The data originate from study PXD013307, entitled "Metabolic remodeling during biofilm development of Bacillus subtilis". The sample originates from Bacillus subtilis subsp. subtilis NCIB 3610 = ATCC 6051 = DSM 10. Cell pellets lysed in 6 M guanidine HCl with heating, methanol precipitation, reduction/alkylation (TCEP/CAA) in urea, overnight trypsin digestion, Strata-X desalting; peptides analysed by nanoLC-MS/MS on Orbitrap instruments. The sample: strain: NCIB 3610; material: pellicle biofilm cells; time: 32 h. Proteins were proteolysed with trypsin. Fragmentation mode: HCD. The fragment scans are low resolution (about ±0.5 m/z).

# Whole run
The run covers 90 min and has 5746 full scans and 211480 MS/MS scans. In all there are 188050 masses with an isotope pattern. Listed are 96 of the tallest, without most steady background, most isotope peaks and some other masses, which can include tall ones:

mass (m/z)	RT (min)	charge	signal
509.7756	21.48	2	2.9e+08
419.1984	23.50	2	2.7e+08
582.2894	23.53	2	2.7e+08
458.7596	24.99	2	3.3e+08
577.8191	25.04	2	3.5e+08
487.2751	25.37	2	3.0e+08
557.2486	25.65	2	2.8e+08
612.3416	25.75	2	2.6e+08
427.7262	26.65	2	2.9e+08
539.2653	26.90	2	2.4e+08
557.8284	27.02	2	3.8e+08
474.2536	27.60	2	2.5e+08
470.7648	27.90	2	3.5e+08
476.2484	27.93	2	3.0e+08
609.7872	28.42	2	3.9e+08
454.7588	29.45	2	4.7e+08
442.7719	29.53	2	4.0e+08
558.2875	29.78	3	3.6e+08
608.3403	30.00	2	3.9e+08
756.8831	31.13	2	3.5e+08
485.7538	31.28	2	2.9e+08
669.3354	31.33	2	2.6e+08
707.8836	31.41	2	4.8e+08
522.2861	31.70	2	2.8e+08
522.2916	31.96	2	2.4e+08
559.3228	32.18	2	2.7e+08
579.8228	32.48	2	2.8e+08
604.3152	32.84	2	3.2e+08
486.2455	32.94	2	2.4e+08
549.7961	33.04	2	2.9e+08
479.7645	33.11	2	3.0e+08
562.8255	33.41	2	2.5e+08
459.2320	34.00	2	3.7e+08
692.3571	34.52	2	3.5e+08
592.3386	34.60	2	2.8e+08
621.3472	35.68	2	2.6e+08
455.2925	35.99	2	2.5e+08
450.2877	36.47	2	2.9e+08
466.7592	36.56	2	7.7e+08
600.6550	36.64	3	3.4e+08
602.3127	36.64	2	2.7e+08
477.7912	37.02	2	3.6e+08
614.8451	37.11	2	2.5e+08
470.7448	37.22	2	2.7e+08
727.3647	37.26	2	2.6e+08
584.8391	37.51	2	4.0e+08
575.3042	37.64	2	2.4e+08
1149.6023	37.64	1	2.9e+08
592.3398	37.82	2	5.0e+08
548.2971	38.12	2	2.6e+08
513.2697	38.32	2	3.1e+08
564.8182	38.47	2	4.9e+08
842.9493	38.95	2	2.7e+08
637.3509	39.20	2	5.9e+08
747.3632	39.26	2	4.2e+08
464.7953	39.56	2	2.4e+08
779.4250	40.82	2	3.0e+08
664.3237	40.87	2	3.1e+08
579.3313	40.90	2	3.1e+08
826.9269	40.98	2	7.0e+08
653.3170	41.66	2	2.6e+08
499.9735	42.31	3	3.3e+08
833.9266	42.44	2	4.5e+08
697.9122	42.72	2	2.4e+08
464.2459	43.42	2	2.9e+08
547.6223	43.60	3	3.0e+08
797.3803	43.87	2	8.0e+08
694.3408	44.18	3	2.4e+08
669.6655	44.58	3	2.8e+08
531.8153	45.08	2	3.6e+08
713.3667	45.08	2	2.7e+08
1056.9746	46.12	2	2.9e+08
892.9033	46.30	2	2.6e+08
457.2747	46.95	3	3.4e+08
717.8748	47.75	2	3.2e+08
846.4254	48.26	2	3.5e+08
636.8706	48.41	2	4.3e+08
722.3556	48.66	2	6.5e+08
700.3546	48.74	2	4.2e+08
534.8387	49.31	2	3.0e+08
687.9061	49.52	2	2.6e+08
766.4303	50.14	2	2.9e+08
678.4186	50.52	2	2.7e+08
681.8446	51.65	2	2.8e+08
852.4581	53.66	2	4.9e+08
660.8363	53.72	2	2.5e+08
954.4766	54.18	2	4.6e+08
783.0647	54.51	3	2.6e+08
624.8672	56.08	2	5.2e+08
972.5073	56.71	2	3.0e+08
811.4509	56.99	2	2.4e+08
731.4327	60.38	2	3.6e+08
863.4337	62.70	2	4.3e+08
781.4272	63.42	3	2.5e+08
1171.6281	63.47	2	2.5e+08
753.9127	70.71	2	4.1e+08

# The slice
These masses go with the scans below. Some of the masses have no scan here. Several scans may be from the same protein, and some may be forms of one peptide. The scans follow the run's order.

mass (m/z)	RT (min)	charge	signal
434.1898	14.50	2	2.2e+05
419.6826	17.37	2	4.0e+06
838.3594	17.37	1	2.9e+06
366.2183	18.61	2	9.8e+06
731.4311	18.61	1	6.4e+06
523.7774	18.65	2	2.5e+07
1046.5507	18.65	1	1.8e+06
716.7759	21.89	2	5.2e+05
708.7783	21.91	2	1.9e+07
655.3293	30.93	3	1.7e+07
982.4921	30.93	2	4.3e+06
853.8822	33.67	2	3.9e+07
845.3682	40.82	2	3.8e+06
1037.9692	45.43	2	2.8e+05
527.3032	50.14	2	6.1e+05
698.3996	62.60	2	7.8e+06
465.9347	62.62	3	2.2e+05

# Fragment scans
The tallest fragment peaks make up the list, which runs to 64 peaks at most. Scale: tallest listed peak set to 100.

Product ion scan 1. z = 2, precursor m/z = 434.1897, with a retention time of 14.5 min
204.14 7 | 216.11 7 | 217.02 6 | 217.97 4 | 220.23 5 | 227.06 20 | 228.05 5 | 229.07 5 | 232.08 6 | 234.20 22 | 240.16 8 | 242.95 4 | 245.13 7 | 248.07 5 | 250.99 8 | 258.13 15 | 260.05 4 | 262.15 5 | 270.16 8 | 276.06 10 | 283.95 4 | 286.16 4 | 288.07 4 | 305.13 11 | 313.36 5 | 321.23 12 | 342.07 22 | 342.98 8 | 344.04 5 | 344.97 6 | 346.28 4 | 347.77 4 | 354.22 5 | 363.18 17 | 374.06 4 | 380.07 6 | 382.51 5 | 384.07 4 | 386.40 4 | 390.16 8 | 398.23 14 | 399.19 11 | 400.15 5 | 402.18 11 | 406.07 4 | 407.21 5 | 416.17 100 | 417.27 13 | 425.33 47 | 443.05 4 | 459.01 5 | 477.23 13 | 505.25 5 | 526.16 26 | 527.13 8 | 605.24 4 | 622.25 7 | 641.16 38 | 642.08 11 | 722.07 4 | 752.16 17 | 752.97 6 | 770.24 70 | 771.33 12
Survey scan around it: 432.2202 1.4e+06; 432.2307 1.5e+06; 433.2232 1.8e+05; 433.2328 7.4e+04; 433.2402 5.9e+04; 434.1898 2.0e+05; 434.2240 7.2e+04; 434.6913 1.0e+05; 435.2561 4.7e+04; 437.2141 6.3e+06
Assigned peaks: y2 = 276.06, y3 = 363.18, y4 = 526.16, y5 = 641.16, y5²⁺ = 321.23, y6 = 770.24, b2 = 227.06, b3 = 342.07, b4 = 505.25, y2-H2O = 258.13, parent-H2O²⁺ = 425.33, y4 isotope = 527.13, y5 isotope = 642.08, y6 isotope = 771.33
Rank 1: PEDYSEK (confidence 99%)
Source protein: Uncharacterized lipoprotein YcdA (ycdA, O34538)

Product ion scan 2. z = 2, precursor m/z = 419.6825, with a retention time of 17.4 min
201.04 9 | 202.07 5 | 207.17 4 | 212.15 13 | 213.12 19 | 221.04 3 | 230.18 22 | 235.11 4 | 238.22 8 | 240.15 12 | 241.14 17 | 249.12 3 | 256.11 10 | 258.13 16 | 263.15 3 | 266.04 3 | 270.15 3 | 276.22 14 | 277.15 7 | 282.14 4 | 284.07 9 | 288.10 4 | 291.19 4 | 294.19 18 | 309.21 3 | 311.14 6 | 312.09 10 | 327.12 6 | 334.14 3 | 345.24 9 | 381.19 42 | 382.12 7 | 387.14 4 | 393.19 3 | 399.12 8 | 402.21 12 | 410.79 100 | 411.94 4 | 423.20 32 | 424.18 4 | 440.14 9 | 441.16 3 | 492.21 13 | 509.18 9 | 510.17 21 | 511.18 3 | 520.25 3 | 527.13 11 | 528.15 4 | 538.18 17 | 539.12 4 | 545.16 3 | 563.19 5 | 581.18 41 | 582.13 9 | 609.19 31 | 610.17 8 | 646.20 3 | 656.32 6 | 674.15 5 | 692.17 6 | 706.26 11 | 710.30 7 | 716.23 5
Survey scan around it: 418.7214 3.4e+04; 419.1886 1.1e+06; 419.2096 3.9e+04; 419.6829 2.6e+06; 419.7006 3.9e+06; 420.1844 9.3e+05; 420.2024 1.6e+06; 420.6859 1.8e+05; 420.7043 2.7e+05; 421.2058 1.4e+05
Assigned peaks: y2 = 276.22, y3 = 423.20, y4 = 538.18, y5 = 609.19, b2 = 230.18, b5 = 563.19, b6 = 692.17, y2-H2O = 258.13, y4-H2O = 520.25, y6-NH3 = 706.26, b2-H2O = 212.15, b2-NH3 = 213.12, b3-NH3 = 284.07, b4-NH3 = 399.12, b5-H2O = 545.16, b6-H2O = 674.15, parent-H2O²⁺ = 410.79, y3 isotope = 424.18, y4 isotope = 539.12, y5 isotope = 610.17
Rank 1: DNADFEK (confidence 99%)
Source protein: Uncharacterized lipoprotein YcdA (ycdA, O34538)

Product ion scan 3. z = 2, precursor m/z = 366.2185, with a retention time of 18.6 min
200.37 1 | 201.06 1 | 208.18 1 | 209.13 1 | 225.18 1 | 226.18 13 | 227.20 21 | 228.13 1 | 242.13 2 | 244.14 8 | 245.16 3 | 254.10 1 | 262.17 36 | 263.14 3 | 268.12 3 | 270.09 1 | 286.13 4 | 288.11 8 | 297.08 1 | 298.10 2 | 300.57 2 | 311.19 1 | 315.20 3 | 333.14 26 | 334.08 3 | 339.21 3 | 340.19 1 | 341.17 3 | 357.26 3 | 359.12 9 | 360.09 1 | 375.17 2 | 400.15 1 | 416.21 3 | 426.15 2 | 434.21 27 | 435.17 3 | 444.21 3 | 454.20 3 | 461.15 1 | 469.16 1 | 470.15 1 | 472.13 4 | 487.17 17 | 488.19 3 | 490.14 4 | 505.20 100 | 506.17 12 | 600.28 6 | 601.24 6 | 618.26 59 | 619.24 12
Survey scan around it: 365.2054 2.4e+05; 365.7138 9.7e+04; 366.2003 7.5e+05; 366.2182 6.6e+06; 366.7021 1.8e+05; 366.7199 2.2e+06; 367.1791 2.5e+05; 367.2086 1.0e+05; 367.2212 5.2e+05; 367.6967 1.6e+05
Assigned peaks: y2 = 262.17, y3 = 333.14, y4 = 434.21, y5 = 505.20, y6 = 618.26, b2 = 227.20, b3 = 298.10, y3-H2O = 315.20, y4-H2O = 416.21, y5-H2O = 487.17, y6-H2O = 600.28, y6-NH3 = 601.24, parent-H2O²⁺ = 357.26, y4 isotope = 435.17, y5 isotope = 506.17, y6 isotope = 619.24
Rank 1: ILATADK (confidence 99%)
Source protein: Uncharacterized lipoprotein YcdA (ycdA, O34538)

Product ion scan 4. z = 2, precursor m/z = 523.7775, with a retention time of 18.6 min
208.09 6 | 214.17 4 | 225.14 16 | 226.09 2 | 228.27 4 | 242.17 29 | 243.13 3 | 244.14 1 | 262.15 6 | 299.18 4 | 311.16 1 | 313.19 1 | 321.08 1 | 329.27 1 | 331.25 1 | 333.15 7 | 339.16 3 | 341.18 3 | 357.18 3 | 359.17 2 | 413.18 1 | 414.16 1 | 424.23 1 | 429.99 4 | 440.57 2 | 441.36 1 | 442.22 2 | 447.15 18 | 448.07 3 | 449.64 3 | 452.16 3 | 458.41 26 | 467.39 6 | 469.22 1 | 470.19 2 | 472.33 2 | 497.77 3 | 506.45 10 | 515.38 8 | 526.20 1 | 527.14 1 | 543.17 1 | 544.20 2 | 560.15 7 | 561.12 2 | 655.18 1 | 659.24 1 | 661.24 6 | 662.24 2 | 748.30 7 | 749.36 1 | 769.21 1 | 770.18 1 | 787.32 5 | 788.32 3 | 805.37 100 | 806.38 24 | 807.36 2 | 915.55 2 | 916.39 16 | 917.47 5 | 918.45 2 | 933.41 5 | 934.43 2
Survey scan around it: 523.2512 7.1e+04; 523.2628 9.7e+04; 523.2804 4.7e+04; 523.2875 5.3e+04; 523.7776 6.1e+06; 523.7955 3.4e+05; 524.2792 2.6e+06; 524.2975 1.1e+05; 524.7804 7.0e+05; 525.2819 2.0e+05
Assigned peaks: y2 = 262.15, y3 = 333.15, y4 = 447.15, y6 = 661.24, y7 = 748.30, y8 = 805.37, y9 = 933.41, y9²⁺ = 467.39, b2 = 242.17, b3 = 299.18, y8-H2O = 787.32, y9-NH3 = 916.39, y9-H2O²⁺ = 458.41, b2-NH3 = 225.14, a2 = 214.17, y4 isotope = 448.07, y6 isotope = 662.24, y7 isotope = 749.36, y8 isotope = 806.38, y9-NH3 isotope = 917.47, y9 isotope = 934.43
Rank 1: LQGSTINADK (confidence 99%)
Source protein: Uncharacterized lipoprotein YcdA (ycdA, O34538)

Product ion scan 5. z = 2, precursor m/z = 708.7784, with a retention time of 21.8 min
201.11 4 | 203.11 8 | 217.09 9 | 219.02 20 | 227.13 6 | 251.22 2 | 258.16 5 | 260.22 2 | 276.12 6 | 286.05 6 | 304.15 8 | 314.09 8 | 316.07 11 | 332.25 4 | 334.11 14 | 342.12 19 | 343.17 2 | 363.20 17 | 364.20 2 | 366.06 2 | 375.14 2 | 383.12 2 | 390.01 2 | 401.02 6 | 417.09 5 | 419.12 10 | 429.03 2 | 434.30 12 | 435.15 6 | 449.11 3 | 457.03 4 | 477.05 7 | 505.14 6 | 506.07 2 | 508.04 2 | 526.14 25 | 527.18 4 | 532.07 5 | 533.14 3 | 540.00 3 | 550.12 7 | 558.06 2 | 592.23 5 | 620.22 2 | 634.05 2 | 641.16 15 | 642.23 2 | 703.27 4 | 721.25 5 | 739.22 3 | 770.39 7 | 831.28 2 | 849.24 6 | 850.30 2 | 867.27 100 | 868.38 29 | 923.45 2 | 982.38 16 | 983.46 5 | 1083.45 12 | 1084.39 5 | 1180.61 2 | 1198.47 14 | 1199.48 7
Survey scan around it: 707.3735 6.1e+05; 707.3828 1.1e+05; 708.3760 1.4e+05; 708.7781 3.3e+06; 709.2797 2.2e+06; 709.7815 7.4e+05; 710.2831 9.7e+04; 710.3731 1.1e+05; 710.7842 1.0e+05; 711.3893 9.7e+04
Relative to scan 1, this peptide measures about 549.18 Da heavier. Shared peaks include scan 1's y2, y3, y4, y5 and y6.
Assigned peaks: y2 = 276.12, y3 = 363.20, y4 = 526.14, y5 = 641.16, y6 = 770.39, y7 = 867.27, y7²⁺ = 434.30, y8 = 982.38, y9 = 1083.45, y10 = 1198.47, b2 = 219.02, b3 = 334.11, b4 = 435.15, b5 = 550.12, y2-H2O = 258.16, b2-H2O = 201.11, b3-H2O = 316.07, b4-H2O = 417.09, b5-H2O = 532.07, y3 isotope = 364.20, y4 isotope = 527.18, y5 isotope = 642.23, y7 isotope = 868.38, y8 isotope = 983.46, y9 isotope = 1084.39, y10 isotope = 1199.48
Rank 1: MSDTDPEDYSEK (confidence 99%)
Source protein: Uncharacterized lipoprotein YcdA (ycdA, O34538)

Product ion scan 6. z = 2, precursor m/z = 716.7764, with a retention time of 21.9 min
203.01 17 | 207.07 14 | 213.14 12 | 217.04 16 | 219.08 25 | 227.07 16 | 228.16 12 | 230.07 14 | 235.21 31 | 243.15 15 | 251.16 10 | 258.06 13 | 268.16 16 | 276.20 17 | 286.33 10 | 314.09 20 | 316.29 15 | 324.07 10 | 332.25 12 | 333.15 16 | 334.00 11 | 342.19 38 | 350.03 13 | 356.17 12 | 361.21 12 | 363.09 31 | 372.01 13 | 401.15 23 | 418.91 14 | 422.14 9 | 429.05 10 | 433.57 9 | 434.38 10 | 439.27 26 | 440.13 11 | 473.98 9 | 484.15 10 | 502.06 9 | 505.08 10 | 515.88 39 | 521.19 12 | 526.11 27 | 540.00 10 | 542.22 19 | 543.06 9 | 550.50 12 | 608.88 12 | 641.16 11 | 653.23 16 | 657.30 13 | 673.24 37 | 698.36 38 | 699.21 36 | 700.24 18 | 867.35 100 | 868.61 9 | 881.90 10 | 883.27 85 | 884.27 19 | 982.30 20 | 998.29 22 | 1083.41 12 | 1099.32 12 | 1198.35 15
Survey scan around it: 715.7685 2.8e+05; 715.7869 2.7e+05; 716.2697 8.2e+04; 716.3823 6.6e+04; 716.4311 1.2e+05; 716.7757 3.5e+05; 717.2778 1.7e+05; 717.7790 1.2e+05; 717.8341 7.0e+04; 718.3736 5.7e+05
Against scan 5, the neutral mass is about 16.00 Da heavier. Shared peaks include scan 5's y3, y4, y5, y7, y7²⁺, y8, y9 and y10. Moved by the same mass: scan 5's b2 to 235.21, b3 to 350.03.
Assigned peaks: y2 = 276.20, y3 = 363.09, y4 = 526.11, y5 = 641.16, y7 = 867.35, y7²⁺ = 434.38, y8 = 982.30, y9 = 1083.41, y9²⁺ = 542.22, y10 = 1198.35, b2 = 235.21, b3 = 350.03, y2-H2O = 258.06, b2-H2O = 217.04, a2 = 207.07
Rank 1: M(+15.99)SDTDPEDYSEK (confidence 99%)
Source protein: Uncharacterized lipoprotein YcdA (ycdA, O34538)

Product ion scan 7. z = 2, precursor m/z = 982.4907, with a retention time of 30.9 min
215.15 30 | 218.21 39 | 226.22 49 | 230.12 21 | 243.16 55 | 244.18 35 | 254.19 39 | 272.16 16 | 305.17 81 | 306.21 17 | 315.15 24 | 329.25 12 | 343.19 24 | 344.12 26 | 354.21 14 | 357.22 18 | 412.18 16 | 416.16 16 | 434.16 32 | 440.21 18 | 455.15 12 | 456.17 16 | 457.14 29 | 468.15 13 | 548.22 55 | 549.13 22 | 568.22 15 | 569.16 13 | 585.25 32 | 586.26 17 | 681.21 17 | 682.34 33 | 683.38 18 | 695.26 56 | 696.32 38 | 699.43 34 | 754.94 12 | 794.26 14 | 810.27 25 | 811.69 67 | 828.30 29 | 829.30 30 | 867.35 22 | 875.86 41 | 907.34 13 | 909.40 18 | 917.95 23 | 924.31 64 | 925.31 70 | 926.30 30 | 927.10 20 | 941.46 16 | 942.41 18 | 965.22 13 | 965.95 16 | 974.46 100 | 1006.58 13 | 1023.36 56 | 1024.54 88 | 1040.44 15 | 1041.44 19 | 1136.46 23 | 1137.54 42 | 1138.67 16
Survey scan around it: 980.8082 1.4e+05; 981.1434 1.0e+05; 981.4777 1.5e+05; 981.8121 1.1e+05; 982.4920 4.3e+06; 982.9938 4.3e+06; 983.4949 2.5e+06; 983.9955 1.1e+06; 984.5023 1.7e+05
Assigned peaks: y2 = 218.21, y3 = 305.17, y4 = 434.16, y5 = 548.22, y6 = 695.26, y7 = 810.27, y8 = 924.31, y9 = 1023.36, y10 = 1136.46, y14²⁺ = 811.69, y16²⁺ = 875.86, b2 = 215.15, b3 = 272.16, b4 = 343.19, b5 = 457.14, b6 = 585.25, b7 = 699.43, b8 = 828.30, b9 = 941.46, b10 = 1040.44, b17²⁺ = 909.40, y4-H2O = 416.16, y8-NH3 = 907.34, b3-H2O = 254.19, b5-NH3 = 440.21, b6-NH3 = 568.22, b7-NH3 = 682.34, b11-NH3 = 1137.54, a4 = 315.15, parent-NH3²⁺ = 974.46, y5 isotope = 549.13, b7-NH3 isotope = 683.38, b11-NH3 isotope = 1138.67
Rank 1: ITGANKNEIVNDFNESAK (confidence 99%)
Source protein: Uncharacterized lipoprotein YcdA (ycdA, O34538)

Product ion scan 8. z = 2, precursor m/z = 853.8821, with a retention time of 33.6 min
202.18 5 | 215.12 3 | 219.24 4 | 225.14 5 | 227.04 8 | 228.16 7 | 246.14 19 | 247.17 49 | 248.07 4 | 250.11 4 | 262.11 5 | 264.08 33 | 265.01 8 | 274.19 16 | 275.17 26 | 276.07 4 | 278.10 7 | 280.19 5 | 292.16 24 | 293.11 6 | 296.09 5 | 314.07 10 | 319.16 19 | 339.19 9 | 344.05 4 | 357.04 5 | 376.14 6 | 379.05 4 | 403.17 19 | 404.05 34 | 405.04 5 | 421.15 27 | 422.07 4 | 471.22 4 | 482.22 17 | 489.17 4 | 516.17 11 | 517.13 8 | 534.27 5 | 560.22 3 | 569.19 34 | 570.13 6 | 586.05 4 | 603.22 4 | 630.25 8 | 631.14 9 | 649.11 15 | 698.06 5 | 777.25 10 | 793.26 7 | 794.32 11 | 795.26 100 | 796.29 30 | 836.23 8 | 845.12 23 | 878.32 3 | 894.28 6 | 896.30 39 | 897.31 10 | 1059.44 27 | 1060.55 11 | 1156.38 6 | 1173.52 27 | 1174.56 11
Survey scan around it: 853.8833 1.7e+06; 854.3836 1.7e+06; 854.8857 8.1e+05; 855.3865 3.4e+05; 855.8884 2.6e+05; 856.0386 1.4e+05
Assigned peaks: y2 = 262.11, y3 = 319.16, y4 = 482.22, y5 = 569.19, y7 = 795.26, y8 = 896.30, y9 = 1059.44, y10 = 1173.52, b2 = 292.16, b3 = 421.15, b4 = 534.27, y7-H2O = 777.25, y8-H2O = 878.32, y10-NH3 = 1156.38, b2-H2O = 274.19, b2-NH3 = 275.17, b3-H2O = 403.17, b3-NH3 = 404.05, b4-H2O = 516.17, b5-H2O = 630.25, b5-NH3 = 631.14, b6-H2O = 793.26, b6-NH3 = 794.32, a2 = 264.08, parent-H2O²⁺ = 845.12, b3-NH3 isotope = 405.04, b3 isotope = 422.07, y5 isotope = 570.13, y7 isotope = 796.29, y8 isotope = 897.31, y9 isotope = 1060.55, y10 isotope = 1174.56
Rank 1: QYELNYTPESYGDK (confidence 99%)
Source protein: Uncharacterized lipoprotein YcdA (ycdA, O34538)

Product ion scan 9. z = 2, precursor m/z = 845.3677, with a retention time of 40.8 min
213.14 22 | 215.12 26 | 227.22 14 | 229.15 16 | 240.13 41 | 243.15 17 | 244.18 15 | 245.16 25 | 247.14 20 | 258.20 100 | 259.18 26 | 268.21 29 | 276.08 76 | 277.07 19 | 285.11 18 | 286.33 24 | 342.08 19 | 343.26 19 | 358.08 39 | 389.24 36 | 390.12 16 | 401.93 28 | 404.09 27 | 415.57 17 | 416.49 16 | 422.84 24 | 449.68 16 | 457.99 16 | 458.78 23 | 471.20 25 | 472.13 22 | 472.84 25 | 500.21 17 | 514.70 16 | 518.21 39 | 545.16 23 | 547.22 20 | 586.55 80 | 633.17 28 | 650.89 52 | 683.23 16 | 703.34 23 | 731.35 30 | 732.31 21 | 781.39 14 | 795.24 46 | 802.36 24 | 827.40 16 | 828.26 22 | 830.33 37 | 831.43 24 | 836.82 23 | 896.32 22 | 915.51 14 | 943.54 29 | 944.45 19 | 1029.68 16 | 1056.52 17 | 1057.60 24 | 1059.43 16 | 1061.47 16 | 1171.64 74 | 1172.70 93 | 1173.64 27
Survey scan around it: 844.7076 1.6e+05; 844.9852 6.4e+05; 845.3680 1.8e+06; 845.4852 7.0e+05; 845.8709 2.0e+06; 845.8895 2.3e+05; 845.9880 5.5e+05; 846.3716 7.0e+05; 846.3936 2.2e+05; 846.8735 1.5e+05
Against scan 8, this peptide measures about 17.03 Da lighter. Recurring here: that scan's y7, y8 and y9. Moved by the same mass: scan 8's b3 to 404.09.
Assigned peaks: y7 = 795.24, y8 = 896.32, y9 = 1059.43, b3 = 404.09, y2-NH3 = 245.16, b4-NH3 = 500.21, a2 = 247.14
Rank 1: (-17.03)-QYELNYTPESYGDK (confidence 90%)
Source protein: Uncharacterized lipoprotein YcdA (ycdA, O34538)

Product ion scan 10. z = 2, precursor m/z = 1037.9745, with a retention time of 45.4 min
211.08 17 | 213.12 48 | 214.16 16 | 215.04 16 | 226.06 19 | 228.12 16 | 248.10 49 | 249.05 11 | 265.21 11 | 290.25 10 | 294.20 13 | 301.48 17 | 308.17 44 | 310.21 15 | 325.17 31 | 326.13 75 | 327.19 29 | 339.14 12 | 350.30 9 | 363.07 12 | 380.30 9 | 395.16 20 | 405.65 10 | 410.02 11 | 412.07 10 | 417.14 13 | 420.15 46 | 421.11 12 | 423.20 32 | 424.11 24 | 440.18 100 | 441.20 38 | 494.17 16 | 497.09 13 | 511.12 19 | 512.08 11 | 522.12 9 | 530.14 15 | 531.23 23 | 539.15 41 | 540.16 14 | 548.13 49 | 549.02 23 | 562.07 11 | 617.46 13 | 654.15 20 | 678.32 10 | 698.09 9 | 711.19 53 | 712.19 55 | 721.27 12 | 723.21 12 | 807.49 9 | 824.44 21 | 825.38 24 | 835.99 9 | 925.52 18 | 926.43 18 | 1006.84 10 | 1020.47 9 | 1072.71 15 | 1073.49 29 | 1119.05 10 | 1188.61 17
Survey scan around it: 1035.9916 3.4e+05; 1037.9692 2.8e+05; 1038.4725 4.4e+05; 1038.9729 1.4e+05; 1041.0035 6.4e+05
Assigned peaks: y2 = 248.10, y3 = 363.07, y4 = 420.15, y5 = 548.13, y6 = 711.19, y7 = 824.44, y8 = 925.52, y9 = 1072.71, b2 = 213.12, b3 = 326.13, b4 = 440.18, b5 = 539.15, b6 = 654.15, y5-H2O = 530.14, y5-NH3 = 531.23, b3-H2O = 308.17, b4-NH3 = 423.20, b5-NH3 = 522.12, b7-H2O = 723.21, a4 = 412.07, a5 = 511.12, y4 isotope = 421.11, b4 isotope = 441.20, b5 isotope = 540.16, y5 isotope = 549.02
Rank 1: DPLNVDSM(+15.99)DFTLYQGDTK (confidence 90%)
Source protein: Uncharacterized lipoprotein YcdA (ycdA, O34538)

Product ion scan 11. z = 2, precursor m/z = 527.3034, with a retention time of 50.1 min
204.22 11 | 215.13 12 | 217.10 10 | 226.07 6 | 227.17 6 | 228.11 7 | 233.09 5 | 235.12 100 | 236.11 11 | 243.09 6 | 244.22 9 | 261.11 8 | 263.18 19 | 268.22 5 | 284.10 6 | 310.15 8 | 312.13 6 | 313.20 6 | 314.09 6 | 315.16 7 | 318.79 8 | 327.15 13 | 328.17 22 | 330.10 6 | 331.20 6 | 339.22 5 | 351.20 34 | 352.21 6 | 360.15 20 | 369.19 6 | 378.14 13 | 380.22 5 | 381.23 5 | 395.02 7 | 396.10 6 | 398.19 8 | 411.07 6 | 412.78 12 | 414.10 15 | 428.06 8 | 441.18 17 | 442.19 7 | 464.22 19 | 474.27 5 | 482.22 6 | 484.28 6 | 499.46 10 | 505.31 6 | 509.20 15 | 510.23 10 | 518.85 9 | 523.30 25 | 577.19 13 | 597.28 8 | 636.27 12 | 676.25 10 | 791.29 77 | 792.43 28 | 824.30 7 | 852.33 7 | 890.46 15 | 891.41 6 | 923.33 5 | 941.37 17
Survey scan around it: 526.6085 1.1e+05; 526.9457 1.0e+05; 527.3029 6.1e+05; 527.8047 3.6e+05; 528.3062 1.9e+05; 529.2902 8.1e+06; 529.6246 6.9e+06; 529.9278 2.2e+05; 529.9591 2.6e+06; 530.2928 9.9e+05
Assigned peaks: y2 = 204.22, y3 = 351.20, y4 = 464.22, y5 = 577.19, y6 = 676.25, y7 = 791.29, y8 = 890.46, b2 = 263.18, b3 = 378.14, b3-H2O = 360.15, a2 = 235.12, y3 isotope = 352.21, y7 isotope = 792.43, y8 isotope = 891.41
Rank 1: YVDVLLFGK (confidence 99%)
Source protein: Uncharacterized lipoprotein YcdA (ycdA, O34538)

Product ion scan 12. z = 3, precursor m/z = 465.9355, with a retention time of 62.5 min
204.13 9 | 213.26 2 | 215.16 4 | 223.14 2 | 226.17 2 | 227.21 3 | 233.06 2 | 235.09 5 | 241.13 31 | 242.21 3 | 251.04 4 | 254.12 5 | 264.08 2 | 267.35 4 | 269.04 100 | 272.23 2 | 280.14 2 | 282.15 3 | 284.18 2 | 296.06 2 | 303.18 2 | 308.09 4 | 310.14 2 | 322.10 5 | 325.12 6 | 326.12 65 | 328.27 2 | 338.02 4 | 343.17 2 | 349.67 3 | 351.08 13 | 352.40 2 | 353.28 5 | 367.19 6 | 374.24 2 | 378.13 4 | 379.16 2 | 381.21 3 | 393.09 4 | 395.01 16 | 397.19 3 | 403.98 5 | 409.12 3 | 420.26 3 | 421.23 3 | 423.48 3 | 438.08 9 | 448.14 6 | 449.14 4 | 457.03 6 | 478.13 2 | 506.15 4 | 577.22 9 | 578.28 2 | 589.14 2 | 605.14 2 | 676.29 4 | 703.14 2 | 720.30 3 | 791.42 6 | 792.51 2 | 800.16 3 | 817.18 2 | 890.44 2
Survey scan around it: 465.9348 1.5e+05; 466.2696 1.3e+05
Compared with scan 11, this peptide measures about 342.19 Da heavier. Recurring here: scan 11's y2, y3, y5, y6, y7 and y8. Shifted by that mass: scan 11's b2 to 605.14 (b6 here), b3 to 720.30 (b7 here).
Assigned peaks: y2 = 204.13, y3 = 351.08, y5 = 577.22, y6 = 676.29, y7 = 791.42, y8 = 890.44, b5 = 506.15, b6 = 605.14, b7 = 720.30, b4-H2O = 325.12, b4-NH3 = 326.12, y5 isotope = 578.28, y7 isotope = 792.51
Rank 1: ALSAYVDVLLFGK (confidence 90%)
Source protein: Uncharacterized lipoprotein YcdA (ycdA, O34538)

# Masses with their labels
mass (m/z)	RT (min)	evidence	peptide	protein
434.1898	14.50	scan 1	PEDYSEK	ycdA
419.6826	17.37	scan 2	DNADFEK	ycdA
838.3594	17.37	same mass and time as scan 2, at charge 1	DNADFEK	ycdA
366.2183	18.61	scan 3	ILATADK	ycdA
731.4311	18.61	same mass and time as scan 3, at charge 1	ILATADK	ycdA
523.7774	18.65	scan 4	LQGSTINADK	ycdA
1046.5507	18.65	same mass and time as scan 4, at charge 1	LQGSTINADK	ycdA
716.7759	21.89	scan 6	M(+15.99)SDTDPEDYSEK	ycdA
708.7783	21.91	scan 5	MSDTDPEDYSEK	ycdA
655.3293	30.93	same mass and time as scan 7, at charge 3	ITGANKNEIVNDFNESAK	ycdA
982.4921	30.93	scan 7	ITGANKNEIVNDFNESAK	ycdA
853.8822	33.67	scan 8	QYELNYTPESYGDK	ycdA
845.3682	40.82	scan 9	(-17.03)-QYELNYTPESYGDK	ycdA
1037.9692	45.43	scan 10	DPLNVDSM(+15.99)DFTLYQGDTK	ycdA
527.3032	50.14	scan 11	YVDVLLFGK	ycdA
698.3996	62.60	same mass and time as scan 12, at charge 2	ALSAYVDVLLFGK	ycdA
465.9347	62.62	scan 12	ALSAYVDVLLFGK	ycdA

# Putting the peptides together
- Scans 1, 2, 3, 4, 5, 6, 7, 8, 9, 10, 11 and 12: 10 peptides of Uncharacterized lipoprotein YcdA (ycdA, O34538). These scans cover residues 81-120, 135-148, 164-170 and 177-214 of its 354 residues.